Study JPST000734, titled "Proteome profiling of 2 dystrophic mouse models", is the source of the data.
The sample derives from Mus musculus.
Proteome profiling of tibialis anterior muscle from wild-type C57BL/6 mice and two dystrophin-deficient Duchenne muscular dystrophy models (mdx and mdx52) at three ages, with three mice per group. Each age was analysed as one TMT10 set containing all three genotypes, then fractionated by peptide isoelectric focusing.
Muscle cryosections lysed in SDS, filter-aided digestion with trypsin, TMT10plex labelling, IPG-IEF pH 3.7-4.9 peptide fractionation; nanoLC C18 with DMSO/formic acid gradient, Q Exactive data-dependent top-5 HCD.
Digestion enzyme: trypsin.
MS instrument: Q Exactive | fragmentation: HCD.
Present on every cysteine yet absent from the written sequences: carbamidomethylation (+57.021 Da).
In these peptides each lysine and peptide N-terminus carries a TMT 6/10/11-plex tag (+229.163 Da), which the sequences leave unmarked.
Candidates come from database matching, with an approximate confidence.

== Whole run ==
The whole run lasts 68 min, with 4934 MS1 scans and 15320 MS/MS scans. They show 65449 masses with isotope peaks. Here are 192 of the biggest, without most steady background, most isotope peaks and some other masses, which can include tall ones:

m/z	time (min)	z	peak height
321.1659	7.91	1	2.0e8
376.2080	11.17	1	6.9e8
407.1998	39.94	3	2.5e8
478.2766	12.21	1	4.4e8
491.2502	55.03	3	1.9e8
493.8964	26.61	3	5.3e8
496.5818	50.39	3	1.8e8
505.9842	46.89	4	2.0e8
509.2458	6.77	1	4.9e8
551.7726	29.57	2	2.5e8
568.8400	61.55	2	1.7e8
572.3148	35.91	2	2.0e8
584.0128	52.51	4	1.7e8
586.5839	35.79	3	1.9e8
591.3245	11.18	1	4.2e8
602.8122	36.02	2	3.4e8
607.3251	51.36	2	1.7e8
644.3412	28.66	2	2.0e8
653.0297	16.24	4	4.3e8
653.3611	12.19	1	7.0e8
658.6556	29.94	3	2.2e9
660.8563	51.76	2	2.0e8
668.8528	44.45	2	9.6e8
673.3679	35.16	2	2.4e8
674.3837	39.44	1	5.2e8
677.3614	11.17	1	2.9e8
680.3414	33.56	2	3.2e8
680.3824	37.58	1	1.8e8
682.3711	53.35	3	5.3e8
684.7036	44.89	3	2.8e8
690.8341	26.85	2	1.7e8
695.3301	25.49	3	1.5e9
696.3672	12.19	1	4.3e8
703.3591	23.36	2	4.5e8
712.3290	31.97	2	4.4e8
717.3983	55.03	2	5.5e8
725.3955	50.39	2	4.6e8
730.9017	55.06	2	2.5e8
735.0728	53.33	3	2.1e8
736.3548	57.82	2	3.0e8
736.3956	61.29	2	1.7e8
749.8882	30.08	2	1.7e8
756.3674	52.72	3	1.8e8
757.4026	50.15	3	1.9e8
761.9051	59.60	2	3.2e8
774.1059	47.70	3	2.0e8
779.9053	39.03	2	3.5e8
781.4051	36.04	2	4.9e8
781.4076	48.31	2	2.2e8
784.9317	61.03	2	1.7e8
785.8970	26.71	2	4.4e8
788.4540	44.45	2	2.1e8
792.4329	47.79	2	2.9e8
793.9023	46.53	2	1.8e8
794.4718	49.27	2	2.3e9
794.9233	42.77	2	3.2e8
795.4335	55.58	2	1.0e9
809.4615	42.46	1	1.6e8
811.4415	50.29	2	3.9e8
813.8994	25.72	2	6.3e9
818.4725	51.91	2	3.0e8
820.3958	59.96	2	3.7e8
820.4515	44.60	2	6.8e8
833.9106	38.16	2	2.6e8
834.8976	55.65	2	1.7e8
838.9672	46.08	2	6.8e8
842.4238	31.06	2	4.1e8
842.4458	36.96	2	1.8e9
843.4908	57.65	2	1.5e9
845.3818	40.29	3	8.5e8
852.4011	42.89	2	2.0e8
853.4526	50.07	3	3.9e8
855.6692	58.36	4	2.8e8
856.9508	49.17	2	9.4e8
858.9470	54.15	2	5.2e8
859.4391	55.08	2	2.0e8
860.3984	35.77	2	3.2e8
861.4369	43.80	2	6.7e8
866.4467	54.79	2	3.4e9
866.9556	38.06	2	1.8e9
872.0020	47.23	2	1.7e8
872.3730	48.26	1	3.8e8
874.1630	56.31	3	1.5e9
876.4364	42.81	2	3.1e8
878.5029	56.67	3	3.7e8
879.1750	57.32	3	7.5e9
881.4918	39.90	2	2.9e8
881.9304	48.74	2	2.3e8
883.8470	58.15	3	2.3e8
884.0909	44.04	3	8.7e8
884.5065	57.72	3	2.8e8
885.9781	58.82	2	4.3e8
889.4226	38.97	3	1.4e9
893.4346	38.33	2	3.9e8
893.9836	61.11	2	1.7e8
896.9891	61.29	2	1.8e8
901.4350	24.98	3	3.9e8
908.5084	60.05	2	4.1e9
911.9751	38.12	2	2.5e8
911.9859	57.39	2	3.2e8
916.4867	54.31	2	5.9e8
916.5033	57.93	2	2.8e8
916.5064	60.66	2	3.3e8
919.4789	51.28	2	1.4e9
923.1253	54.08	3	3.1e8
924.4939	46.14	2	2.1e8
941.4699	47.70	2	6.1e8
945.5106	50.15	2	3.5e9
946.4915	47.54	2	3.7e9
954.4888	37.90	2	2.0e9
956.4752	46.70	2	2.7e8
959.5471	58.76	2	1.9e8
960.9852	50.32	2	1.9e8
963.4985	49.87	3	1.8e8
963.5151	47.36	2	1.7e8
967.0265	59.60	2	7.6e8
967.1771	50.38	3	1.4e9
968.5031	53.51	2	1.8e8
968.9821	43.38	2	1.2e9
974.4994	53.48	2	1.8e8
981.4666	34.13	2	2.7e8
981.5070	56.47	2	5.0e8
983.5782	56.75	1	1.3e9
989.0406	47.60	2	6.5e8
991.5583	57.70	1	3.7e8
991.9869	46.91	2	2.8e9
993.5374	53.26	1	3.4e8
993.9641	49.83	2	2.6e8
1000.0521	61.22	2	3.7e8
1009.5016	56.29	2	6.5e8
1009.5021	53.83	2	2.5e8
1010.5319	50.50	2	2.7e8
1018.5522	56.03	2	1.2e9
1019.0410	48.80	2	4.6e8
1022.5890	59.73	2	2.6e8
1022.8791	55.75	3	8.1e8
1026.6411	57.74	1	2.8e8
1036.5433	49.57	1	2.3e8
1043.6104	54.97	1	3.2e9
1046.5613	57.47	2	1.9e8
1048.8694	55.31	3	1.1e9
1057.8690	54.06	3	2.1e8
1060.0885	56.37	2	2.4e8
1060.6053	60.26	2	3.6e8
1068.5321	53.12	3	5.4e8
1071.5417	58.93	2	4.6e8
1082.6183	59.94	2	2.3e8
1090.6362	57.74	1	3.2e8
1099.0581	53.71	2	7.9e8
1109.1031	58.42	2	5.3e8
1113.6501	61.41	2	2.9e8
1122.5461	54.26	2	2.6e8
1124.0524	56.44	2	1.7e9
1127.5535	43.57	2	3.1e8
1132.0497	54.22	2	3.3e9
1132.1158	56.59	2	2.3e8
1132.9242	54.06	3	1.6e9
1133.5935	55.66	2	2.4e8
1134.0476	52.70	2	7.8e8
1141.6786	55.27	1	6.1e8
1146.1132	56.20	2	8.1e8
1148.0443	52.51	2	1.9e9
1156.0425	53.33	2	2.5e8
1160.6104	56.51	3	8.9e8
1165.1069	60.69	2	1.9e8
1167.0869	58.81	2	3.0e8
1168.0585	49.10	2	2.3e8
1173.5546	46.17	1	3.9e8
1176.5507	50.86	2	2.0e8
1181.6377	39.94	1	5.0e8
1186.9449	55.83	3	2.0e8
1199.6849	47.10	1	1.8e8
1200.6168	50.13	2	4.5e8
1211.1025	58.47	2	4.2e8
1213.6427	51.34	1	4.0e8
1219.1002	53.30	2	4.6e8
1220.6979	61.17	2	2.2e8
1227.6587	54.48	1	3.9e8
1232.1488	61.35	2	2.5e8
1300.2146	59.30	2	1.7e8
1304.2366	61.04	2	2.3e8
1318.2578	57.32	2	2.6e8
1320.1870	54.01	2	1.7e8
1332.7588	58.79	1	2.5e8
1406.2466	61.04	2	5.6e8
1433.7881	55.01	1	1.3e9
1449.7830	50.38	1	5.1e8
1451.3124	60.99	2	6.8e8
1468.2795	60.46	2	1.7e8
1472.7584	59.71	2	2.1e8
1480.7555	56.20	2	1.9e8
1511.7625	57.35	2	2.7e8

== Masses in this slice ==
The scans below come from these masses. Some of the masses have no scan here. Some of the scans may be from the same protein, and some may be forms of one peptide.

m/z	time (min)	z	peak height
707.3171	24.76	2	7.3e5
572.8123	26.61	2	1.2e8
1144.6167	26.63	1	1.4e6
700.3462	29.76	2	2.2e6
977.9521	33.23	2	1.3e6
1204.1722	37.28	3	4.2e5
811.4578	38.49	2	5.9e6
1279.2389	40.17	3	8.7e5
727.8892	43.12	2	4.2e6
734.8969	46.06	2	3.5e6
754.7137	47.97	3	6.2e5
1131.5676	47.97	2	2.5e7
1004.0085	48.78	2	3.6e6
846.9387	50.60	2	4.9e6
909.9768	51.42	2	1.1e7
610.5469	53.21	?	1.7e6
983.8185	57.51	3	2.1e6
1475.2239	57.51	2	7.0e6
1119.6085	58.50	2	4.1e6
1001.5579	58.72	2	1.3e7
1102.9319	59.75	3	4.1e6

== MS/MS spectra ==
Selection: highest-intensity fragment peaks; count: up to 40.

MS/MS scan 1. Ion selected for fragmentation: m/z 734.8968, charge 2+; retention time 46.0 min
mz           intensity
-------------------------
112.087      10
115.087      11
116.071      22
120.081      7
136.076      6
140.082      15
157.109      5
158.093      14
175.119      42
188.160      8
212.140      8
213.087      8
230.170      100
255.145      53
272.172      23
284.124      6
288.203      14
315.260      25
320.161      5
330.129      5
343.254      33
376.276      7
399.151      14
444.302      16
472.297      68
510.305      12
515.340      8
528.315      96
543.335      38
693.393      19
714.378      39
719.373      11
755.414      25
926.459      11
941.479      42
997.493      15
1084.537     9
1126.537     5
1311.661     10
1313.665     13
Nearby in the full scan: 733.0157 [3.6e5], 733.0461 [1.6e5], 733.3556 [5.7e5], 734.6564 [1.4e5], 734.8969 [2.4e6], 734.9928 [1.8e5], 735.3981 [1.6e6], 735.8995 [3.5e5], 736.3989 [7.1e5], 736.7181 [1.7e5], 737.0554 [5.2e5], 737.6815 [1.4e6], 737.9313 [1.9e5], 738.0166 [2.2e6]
Best match: LEAPDADE[Methyl]LPR
Conf.: 0.90
Other possibilities: none found
Source protein: Aconitate hydratase, mitochondrial (Aco2, Q99KI0)
Interpreted peaks: tag ion at 230.170 | y4 at 528.315 | b2 at 472.297 | y2-NH3 at 255.145 | y1 at 175.119 | b7 at 941.479 | y6 at 714.378 | b3 at 543.335 | b1 at 343.254 | a1 at 315.260 | b5 at 755.414 | y2 at 272.172 | a2 at 444.302 | y9 at 997.493 | y1-NH3 at 158.093 | int. PDAD at 399.151 | y4-H2O at 510.305 | y8 at 926.459 | imm(R-NH3) at 112.087 | b8 at 1084.537 | int. PD at 213.087 | a3 at 515.340 | int. APD at 284.124 | int. ADE[Methyl] at 330.129 | y10 at 1126.537 | y1-H2O at 157.109

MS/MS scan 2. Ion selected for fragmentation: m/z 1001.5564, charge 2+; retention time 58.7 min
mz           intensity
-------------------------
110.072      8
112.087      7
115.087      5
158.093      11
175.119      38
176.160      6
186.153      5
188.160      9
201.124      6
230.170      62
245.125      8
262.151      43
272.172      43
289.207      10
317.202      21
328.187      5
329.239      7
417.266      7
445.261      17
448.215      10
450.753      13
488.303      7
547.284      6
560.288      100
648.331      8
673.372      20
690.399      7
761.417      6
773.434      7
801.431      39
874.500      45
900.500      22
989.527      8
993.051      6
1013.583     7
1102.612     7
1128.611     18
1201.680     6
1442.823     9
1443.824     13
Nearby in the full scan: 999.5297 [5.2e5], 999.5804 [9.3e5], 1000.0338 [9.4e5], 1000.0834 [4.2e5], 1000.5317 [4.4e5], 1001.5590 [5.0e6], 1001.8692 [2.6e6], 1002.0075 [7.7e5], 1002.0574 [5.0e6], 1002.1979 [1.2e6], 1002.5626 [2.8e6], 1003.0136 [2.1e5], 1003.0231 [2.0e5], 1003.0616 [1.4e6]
Best match: GSADLQEDVVLMRALR
Conf.: 0.90
Other possibilities: none found
Source protein: Dynein, axonemal, heavy chain 10 (Dnah10, D3YYQ8)
Interpreted peaks: b4 at 560.288 | tag ion at 230.170 | b6 at 801.431 | y1 at 175.119 | b5 at 673.372 | b3 at 445.261 | y12 isotope at 1443.824 | y1-NH3 at 158.093 | y12 at 1442.823 | a6 at 773.434 | a3 at 417.266 | imm(R-NH3) at 112.087 | y10 at 1201.680

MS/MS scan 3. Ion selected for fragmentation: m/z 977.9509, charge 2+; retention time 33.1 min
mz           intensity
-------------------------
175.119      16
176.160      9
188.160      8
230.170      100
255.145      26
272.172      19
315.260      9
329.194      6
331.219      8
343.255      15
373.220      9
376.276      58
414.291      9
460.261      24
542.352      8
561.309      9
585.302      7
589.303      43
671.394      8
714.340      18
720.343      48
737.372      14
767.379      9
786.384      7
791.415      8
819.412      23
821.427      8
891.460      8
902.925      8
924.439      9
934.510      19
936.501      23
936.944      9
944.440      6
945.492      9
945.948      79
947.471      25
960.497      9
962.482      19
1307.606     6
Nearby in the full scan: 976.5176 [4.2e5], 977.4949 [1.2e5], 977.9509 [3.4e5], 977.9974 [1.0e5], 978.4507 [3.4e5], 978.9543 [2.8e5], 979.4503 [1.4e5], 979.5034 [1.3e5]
Best match: TEEMVQTEEM[Oxidation]ETPR
Conf.: 0.99
Other possibilities: none found
Source protein: BAG family molecular chaperone regulator 1 (Bag1, Q60739)
Interpreted peaks: tag ion at 230.170 | precursor-CH4SO++ at 945.948 | b4 at 720.343 | b3 at 589.303 | y2-NH3 at 255.145 | b6 at 947.471 | b2 at 460.261 | b5 at 819.412 | y2 at 272.172 | y6-CH4SO at 714.340 | y1 at 175.119 | y3 at 373.220 | a3 at 561.309 | a5 at 791.415 | b1 at 331.219 | y5-CH4SO at 585.302

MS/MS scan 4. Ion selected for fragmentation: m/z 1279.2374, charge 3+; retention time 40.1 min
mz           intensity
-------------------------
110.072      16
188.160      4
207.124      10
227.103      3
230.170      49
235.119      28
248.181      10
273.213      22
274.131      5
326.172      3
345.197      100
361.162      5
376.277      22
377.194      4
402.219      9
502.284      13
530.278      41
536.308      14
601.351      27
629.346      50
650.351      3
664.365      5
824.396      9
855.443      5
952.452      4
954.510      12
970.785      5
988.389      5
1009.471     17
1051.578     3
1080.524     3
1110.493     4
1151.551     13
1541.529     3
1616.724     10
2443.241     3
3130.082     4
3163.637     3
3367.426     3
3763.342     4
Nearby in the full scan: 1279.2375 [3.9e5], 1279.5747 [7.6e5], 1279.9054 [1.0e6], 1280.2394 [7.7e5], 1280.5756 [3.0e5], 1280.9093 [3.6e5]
Best match: DGQVPEVLGCGCDPHGSISSQCDAAGQCQCK
Conf.: 0.99
Other possibilities: none found
Source protein: Basement membrane-specific heparan sulfate proteoglycan core protein (Hspg2, Q05793)
Interpreted peaks: b1 at 345.197 | b4 at 629.346 | tag ion at 230.170 | b3 at 530.278 | int. PH at 235.119 | a4 at 601.351 | y1 at 376.277 | y6 at 1009.471 | imm(H) at 110.072 | y2 at 536.308 | a3 at 502.284 | y8 at 1151.551 | b7 at 954.510 | b13 at 1616.724 | int. PH-CO at 207.124 | b2 at 402.219 | y4 at 824.396 | y3 at 664.365 | b6 at 855.443 | y18++ at 1110.493 | y5 at 952.452 | int. VPE at 326.172 | int. PE at 227.103

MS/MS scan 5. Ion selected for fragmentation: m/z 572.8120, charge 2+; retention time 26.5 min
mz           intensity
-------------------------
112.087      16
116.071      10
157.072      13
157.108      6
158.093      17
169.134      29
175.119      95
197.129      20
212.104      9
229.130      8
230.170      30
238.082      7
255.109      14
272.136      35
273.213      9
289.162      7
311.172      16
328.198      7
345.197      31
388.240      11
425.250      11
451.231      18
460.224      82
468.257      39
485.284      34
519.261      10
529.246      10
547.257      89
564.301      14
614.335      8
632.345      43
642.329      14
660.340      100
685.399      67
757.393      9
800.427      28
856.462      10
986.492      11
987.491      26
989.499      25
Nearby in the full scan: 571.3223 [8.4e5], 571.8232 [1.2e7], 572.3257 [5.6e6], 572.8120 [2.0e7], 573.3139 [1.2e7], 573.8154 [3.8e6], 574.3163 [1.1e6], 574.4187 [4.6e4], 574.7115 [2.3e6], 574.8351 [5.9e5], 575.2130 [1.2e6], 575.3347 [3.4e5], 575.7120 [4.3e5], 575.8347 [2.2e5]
Best match: DDSIPVNR
Conf.: 0.99
Other possibilities: none found
Source protein: Electron transfer flavoprotein-ubiquinone oxidoreductase, mitochondrial (Etfdh, Q921G7)
Interpreted peaks: b4 at 660.340 | y1 at 175.119 | b3 at 547.257 | b2 at 460.224 | y6 at 685.399 | a4 at 632.345 | y4-NH3 at 468.257 | y2-NH3 at 272.136 | y4 at 485.284 | b1 at 345.197 | tag ion at 230.170 | int. PV-CO at 169.134 | y7 at 800.427 | int. PV at 197.129 | y1-NH3 at 158.093 | imm(R-NH3) at 112.087 | int. PVN at 311.172 | b4-H2O at 642.329 | precursor-NH3++ at 564.301 | b6 at 856.462 | b3-H2O at 529.246 | a3 at 519.261 | b5 at 757.393 | y2 at 289.162 | y1-H2O at 157.108

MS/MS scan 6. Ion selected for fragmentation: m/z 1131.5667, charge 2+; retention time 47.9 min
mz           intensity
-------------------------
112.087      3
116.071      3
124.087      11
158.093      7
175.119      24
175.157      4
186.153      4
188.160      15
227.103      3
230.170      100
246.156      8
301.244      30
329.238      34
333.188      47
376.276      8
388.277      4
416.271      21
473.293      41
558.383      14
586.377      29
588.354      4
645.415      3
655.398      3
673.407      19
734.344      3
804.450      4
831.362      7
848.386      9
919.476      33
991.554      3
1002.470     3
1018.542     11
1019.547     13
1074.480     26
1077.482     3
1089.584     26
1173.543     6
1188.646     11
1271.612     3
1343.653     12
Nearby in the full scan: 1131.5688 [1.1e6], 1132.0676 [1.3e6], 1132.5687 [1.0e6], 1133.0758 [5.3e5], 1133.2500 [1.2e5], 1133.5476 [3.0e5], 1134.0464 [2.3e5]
Best match: VSGISMDVAVPENTGQDSAR
Conf.: 0.99
Other possibilities: none found
Source protein: a variant or close relative of Basement membrane-specific heparan sulfate proteoglycan core protein (Hspg2, Q05793)
Interpreted peaks: tag ion at 230.170 | y3 at 333.188 | b3 at 473.293 | b1 at 329.238 | b7 at 919.476 | a1 at 301.244 | b4 at 586.377 | y10 at 1074.480 | b9 at 1089.584 | y1 at 175.119 | b2 at 416.271 | b5 at 673.407 | a4 at 558.383 | b8 isotope at 1019.547 | y13 at 1343.653 | b10 at 1188.646 | b8 at 1018.542 | y8 at 848.386 | y2 at 246.156 | y8-NH3 at 831.362 | y1-NH3 at 158.093 | y11 at 1173.543 | b6 at 804.450 | a2 at 388.277 | y7 at 734.344 | imm(R-NH3) at 112.087 | b5-H2O at 655.398 | a5 at 645.415 | int. PE at 227.103

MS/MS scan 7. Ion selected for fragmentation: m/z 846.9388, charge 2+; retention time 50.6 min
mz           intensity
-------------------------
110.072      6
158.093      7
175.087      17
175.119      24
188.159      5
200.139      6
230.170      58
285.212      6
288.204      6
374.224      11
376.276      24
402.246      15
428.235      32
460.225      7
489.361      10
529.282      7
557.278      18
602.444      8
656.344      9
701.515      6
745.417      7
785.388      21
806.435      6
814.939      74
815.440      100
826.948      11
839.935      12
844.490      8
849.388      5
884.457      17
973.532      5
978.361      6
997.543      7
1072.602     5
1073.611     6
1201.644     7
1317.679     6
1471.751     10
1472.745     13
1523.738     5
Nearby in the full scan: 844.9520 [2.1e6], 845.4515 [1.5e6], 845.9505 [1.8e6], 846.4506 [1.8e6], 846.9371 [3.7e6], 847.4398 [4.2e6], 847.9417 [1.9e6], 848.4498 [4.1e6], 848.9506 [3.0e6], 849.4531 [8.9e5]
Best match: M[Oxidation]DEVEVLTENLR
Conf.: 0.90
Other possibilities: none found
Source protein: Rabenosyn-5 (Rbsn, Q80Y56)
Interpreted peaks: precursor-CH4SO++ isotope at 815.440 | precursor-CH4SO++ at 814.939 | tag ion at 230.170 | b2-CH4SO at 428.235 | y1 at 175.119 | b5-CH4SO at 785.388 | b3-CH4SO at 557.278 | b6-CH4SO at 884.457 | y3 at 402.246 | b4-CH4SO at 656.344 | y7 at 844.490 | b7-CH4SO at 997.543 | y6 at 745.417 | y1-NH3 at 158.093 | y10 at 1201.644 | y2 at 288.204 | y9 isotope at 1073.611 | b5 at 849.388 | y9 at 1072.602 | y8 at 973.532

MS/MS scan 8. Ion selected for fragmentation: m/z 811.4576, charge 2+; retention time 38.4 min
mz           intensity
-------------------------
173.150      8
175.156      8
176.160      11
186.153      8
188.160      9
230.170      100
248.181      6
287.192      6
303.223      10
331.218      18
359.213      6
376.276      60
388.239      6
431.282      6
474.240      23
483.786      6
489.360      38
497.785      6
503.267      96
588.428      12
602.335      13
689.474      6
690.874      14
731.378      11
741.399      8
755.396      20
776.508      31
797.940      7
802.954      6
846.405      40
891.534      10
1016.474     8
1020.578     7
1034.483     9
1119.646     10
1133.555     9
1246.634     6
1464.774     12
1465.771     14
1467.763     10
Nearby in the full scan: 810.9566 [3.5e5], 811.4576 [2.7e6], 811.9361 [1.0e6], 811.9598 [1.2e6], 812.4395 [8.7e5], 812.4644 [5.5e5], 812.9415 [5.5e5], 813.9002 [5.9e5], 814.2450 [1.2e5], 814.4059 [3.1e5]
Best match: TGDVEDSTVLK
Conf.: 0.99
Other possibilities: none found
Source protein: FAS-associated factor 1 (Faf1, P54731)
Interpreted peaks: tag ion at 230.170 | b3 at 503.267 | y1 at 376.276 | b6 at 846.405 | y2 at 489.360 | y5 at 776.508 | b1 at 331.218 | b4 at 602.335 | y3 at 588.428 | b5 at 731.378 | y6 at 891.534 | a1 at 303.223 | y8 at 1119.646 | b8 at 1034.483 | b9 at 1133.555 | b8-H2O at 1016.474 | y7 at 1020.578 | y4 at 689.474 | b10 at 1246.634 | b2 at 388.239

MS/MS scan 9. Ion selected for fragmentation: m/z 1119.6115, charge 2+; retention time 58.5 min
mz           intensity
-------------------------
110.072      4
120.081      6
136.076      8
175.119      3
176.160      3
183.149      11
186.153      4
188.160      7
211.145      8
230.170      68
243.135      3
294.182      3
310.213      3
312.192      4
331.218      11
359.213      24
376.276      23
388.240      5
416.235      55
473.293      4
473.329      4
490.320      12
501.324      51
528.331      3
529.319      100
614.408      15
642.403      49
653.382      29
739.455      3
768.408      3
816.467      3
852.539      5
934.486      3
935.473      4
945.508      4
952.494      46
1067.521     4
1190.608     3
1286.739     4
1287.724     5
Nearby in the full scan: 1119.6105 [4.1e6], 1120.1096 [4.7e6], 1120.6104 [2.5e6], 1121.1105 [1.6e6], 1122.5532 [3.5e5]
Best match: Q[Deamidated]GLLPLTFADPSDYNK
Conf.: 0.99
Other possibilities: none found
Source protein: Aconitate hydratase, mitochondrial (Aco2, Q99KI0)
Interpreted peaks: b3 at 529.319 | tag ion at 230.170 | b2 at 416.235 | a3 at 501.324 | b4 at 642.403 | y6 at 952.494 | y3 at 653.382 | b1 at 359.213 | y1 at 376.276 | a4 at 614.408 | y2 at 490.320 | a1 at 331.218 | int. LP-CO at 183.149 | int. LP at 211.145 | imm(Y) at 136.076 | imm(F) at 120.081 | b6 at 852.539 | a2 at 388.240 | int. PLT at 312.192 | y6-NH3 at 935.473 | y2-NH3 at 473.293 | y7 at 1067.521 | b5 at 739.455 | y4 at 768.408 | y6-H2O at 934.486 | int. PLT-H2O at 294.182

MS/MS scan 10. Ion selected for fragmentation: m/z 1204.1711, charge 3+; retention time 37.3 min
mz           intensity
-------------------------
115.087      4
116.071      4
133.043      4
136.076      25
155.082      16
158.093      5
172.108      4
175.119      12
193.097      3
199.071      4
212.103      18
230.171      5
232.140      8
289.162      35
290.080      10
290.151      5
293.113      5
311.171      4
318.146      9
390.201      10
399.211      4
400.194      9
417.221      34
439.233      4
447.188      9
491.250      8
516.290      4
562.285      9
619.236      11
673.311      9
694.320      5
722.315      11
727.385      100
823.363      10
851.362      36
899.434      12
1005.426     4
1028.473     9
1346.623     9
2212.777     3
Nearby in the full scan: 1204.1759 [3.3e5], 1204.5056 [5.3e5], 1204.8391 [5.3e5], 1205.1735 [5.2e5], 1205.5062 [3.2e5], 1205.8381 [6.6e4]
Best match: CTACEPGYTGQYCEQCAPGYEGDPNVQGGR
Conf.: 0.99
Other possibilities: none found
Source protein: Basement membrane-specific heparan sulfate proteoglycan core protein (Hspg2, Q05793)
Interpreted peaks: y7 at 727.385 | b5 at 851.362 | y3 at 289.162 | y4 at 417.221 | imm(Y) at 136.076 | int. PN at 212.103 | int. PG at 155.082 | y1 at 175.119 | y9 at 899.434 | b4 at 722.315 | int. PGYEGD at 619.236 | a5 at 823.363 | b1 at 390.201 | int. CE at 290.080 | y4-NH3 at 400.194 | int. PGY at 318.146 | int. EPGY at 447.188 | y13++ at 673.311 | b3 at 562.285 | y10 at 1028.473 | b2 at 491.250 | y2 at 232.140 | y1-NH3 at 158.093 | int. YE at 293.113 | tag ion at 230.171 | a4 at 694.320 | int. PNVQ at 439.233 | imm(C(cam)) at 133.043 | int. PNV at 311.171 | y4-H2O at 399.211 | y5 at 516.290 | b7 at 1005.426

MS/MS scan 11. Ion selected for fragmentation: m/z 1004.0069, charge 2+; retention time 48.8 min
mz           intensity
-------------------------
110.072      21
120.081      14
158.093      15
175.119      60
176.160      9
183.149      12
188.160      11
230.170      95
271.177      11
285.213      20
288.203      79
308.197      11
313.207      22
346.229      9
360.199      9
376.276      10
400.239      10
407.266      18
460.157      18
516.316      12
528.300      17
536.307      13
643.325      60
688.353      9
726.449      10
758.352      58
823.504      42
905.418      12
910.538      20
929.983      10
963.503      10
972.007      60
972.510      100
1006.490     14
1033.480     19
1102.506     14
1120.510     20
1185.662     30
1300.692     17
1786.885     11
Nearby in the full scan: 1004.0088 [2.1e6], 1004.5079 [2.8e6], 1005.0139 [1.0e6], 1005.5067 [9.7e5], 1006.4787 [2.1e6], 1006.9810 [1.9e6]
Best match: M[Oxidation]SQDDFQSPPIVELR
Conf.: 0.99
Other possibilities: none found
Source protein: Engulfment and cell motility protein 2 (Elmo2, Q8BHL5)
Interpreted peaks: precursor-CH4SO++ isotope at 972.510 | tag ion at 230.170 | y2 at 288.203 | y1 at 175.119 | precursor-CH4SO++ at 972.007 | b4-CH4SO at 643.325 | b5-CH4SO at 758.352 | y7 at 823.504 | y10 at 1185.662 | y8 at 910.538 | b8-CH4SO at 1120.510 | b7-CH4SO at 1033.480 | int. PPIV at 407.266 | y11 at 1300.692 | b3-CH4SO at 528.300 | y1-NH3 at 158.093 | imm(F) at 120.081 | int. PPIVE at 536.307 | b6-CH4SO at 905.418 | y4 at 516.316 | int. PPI at 308.197 | y2-NH3 at 271.177 | b2-CH4SO at 400.239 | y6 at 726.449

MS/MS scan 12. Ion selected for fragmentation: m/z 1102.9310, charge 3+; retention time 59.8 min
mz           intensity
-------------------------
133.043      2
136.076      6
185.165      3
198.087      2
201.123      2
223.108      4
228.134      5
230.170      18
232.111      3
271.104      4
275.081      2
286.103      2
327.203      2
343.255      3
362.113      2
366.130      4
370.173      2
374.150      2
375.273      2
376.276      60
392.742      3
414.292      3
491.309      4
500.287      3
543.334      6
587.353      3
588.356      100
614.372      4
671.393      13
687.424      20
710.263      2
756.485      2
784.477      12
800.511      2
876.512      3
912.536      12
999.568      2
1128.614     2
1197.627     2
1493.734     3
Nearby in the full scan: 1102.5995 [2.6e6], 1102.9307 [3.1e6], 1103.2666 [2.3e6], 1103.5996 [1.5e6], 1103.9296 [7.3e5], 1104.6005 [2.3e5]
Best match: LAEAGIQSESYDIVISNCVINLVPDK as its M+1 isotope
Conf.: 0.95
Other possibilities: none found
Source protein: Arsenite methyltransferase (As3mt, Q91WU5)
Interpreted peaks: y3 at 588.356 | y1 at 376.276 | y4 at 687.424 | tag ion at 230.170 | b5 at 671.393 | b6 at 784.477 | b7 at 912.536 | imm(Y) at 136.076 | b3 at 543.334 | int. IN at 228.134 | b4 at 614.372 | int. SYD at 366.130 | b2 at 414.292 | b1 at 343.255 | b12 at 1493.734 | int. VIN at 327.203 | int. SNC at 362.113 | b9 at 1128.614 | a6 at 756.485 | y5 at 800.511 | int. NC at 275.081 | int. IS at 201.123 | imm(C(cam)) at 133.043 | y19++ at 1197.627 | int. NCV at 374.150 | b8 at 999.568

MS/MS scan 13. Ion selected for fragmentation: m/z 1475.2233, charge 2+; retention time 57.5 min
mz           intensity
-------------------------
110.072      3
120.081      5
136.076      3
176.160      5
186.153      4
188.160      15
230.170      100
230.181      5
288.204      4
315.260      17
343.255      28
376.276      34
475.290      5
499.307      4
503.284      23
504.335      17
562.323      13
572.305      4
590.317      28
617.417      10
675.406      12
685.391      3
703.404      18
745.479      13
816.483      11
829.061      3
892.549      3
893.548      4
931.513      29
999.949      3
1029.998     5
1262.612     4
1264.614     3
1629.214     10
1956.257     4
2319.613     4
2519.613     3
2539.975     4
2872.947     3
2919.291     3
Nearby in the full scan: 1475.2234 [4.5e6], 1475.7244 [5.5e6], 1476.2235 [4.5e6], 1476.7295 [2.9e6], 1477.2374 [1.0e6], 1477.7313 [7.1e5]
Best match: LCSLLDSEDYNTCEGAFGALQK
Conf.: 0.99
Other possibilities: none found
Source protein: Transportin-1 (Tnpo1, Q8BFY9)
Interpreted peaks: tag ion at 230.170 | y1 at 376.276 | b6 at 931.513 | b1 at 343.255 | b3 at 590.317 | b2 at 503.284 | b4 at 703.404 | y2 at 504.335 | a1 at 315.260 | y5 at 745.479 | a3 at 562.323 | a4 at 675.406 | b5 at 816.483 | y3 at 617.417 | a2 at 475.290 | imm(F) at 120.081 | b9 at 1262.612 | b3-H2O at 572.305 | y6 at 892.549 | imm(Y) at 136.076 | b4-H2O at 685.391

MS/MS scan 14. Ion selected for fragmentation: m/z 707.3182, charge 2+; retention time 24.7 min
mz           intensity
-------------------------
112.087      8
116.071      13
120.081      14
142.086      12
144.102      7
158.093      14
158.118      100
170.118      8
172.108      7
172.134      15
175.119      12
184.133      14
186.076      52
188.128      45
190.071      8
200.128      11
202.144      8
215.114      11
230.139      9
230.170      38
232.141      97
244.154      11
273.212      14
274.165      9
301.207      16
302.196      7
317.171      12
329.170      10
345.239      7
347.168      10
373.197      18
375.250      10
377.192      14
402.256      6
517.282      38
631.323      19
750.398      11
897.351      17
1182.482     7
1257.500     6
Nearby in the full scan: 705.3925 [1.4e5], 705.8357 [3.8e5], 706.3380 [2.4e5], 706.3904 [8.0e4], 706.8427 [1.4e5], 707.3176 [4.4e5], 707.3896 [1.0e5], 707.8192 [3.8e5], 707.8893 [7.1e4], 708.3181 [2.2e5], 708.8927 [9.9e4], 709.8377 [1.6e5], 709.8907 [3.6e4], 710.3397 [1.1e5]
Best match: ATDNFCEDGR
Conf.: 0.99
Other possibilities: none found
Source protein: Pseudouridylate synthase TRUB2, mitochondrial (Trub2, Q91WG3)
Interpreted peaks: y2 at 232.141 | tag ion at 230.170 | b3 at 517.282 | b4 at 631.323 | y7 at 897.351 | b1 at 301.207 | a1 at 273.212 | y1-NH3 at 158.093 | imm(F) at 120.081 | y1 at 175.119 | y2-NH3 at 215.114 | y3 at 347.168 | imm(R-NH3) at 112.087 | b2 at 402.256

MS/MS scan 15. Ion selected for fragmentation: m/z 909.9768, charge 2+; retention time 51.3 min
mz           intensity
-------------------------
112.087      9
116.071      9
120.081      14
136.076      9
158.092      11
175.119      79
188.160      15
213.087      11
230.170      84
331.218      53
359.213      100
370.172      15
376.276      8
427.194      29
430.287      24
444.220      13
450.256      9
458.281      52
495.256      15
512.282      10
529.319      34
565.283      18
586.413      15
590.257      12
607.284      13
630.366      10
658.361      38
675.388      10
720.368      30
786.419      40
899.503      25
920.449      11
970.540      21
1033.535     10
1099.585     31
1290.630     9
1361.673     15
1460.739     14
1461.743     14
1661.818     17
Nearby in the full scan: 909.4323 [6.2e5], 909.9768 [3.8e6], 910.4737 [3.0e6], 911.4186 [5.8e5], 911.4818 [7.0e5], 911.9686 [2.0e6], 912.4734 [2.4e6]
Best match: EVAEQLAEIYGPDR
Conf.: 0.99
Other possibilities: none found
Source protein: Dolichol-phosphate mannosyltransferase subunit 1 (Dpm1, O70152)
Interpreted peaks: b1 at 359.213 | tag ion at 230.170 | y1 at 175.119 | a1 at 331.218 | b2 at 458.281 | b5 at 786.419 | b4 at 658.361 | b3 at 529.319 | b8 at 1099.585 | y6 at 720.368 | y4-NH3 at 427.194 | b6 at 899.503 | a2 at 430.287 | b7 at 970.540 | y12 at 1361.673 | y3-NH3 at 370.172 | y13 isotope at 1461.743 | y13 at 1460.739 | y5 at 607.284 | y4 at 444.220 | y5-NH3 at 590.257 | y1-NH3 at 158.092 | y8 at 920.449 | int. PD at 213.087 | y9 at 1033.535 | a4 at 630.366 | imm(Y) at 136.076 | imm(R-NH3) at 112.087 | y11 at 1290.630

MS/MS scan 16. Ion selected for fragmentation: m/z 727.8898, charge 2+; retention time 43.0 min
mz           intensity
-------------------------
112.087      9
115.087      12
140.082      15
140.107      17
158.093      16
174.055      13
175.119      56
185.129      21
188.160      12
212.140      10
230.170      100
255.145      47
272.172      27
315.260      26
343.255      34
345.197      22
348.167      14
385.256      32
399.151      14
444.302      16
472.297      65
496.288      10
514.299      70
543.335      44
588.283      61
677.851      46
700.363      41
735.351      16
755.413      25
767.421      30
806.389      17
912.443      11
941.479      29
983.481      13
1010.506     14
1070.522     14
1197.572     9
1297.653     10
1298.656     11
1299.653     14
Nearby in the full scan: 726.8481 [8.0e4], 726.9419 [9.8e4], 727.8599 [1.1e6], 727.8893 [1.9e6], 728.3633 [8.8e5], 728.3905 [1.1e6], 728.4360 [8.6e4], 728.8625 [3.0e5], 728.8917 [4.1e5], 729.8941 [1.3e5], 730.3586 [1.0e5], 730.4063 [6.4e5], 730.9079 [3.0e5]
Compared with scan 1, the neutral mass is about 14.01 Da lighter. The peaks in common include scan 1's b1, b2, b3, b5, b7, y1 and y2. Shifted by that mass: that scan's b8 to 1070.522, y4 to 514.299, y6 to 700.363, y8 to 912.443, y9 to 983.481.
Best match: LEAPDADELPR
Conf.: 0.99
Other possibilities: none found
Source protein: Aconitate hydratase, mitochondrial (Aco2, Q99KI0)
Interpreted peaks: tag ion at 230.170 | y4 at 514.299 | b2 at 472.297 | y1 at 175.119 | y2-NH3 at 255.145 | b3 at 543.335 | y6 at 700.363 | b1 at 343.255 | y3 at 385.256 | b7 at 941.479 | y2 at 272.172 | a1 at 315.260 | b5 at 755.413 | y1-NH3 at 158.093 | a2 at 444.302 | int. PDAD at 399.151 | b8 at 1070.522 | y9 at 983.481 | y8 at 912.443 | y4-H2O at 496.288 | imm(R-NH3) at 112.087

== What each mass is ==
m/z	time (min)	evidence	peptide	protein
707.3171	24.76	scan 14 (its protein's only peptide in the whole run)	ATDNFCEDGR	Trub2 (rests on one peptide)
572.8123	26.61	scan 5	DDSIPVNR	Etfdh
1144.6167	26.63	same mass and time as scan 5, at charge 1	DDSIPVNR	Etfdh
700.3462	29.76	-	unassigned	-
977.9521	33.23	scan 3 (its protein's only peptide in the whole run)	TEEMVQTEEM[Oxidation]ETPR	Bag1 (rests on one peptide)
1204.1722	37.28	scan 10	CTACEPGYTGQYCEQCAPGYEGDPNVQGGR	Hspg2
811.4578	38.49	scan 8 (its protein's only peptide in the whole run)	TGDVEDSTVLK	Faf1 (rests on one peptide)
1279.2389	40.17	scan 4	DGQVPEVLGCGCDPHGSISSQCDAAGQCQCK	Hspg2
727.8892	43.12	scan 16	LEAPDADELPR	Aco2
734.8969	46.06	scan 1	LEAPDADE[Methyl]LPR	Aco2
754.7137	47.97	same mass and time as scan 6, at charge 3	VSGISMDVAVPENTGQDSAR	a variant or close relative of Hspg2
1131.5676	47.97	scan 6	VSGISMDVAVPENTGQDSAR	a variant or close relative of Hspg2
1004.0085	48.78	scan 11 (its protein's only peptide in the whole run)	M[Oxidation]SQDDFQSPPIVELR	Elmo2 (rests on one peptide)
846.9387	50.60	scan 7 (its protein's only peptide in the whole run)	M[Oxidation]DEVEVLTENLR	Rbsn (rests on one peptide)
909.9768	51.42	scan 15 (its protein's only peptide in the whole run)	EVAEQLAEIYGPDR	Dpm1 (rests on one peptide)
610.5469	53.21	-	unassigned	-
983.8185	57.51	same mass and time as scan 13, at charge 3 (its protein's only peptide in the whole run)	LCSLLDSEDYNTCEGAFGALQK	Tnpo1 (rests on one peptide)
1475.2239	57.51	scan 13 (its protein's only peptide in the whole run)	LCSLLDSEDYNTCEGAFGALQK	Tnpo1 (rests on one peptide)
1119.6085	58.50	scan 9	Q[Deamidated]GLLPLTFADPSDYNK	Aco2
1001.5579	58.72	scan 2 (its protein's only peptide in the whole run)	GSADLQEDVVLMRALR	Dnah10 (rests on one peptide)
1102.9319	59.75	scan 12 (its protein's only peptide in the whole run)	LAEAGIQSESYDIVISNCVINLVPDK as its M+1 isotope	As3mt (rests on one peptide)

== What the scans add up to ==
- Scans 1, 9 and 16: 2 peptides of Aconitate hydratase, mitochondrial (Aco2, Q99KI0). These scans cover residues 524-534 and 702-717 of its 780 residues.
- Scans 4, 6 and 10: 3 peptides of Basement membrane-specific heparan sulfate proteoglycan core protein (Hspg2, Q05793) or of its close relatives.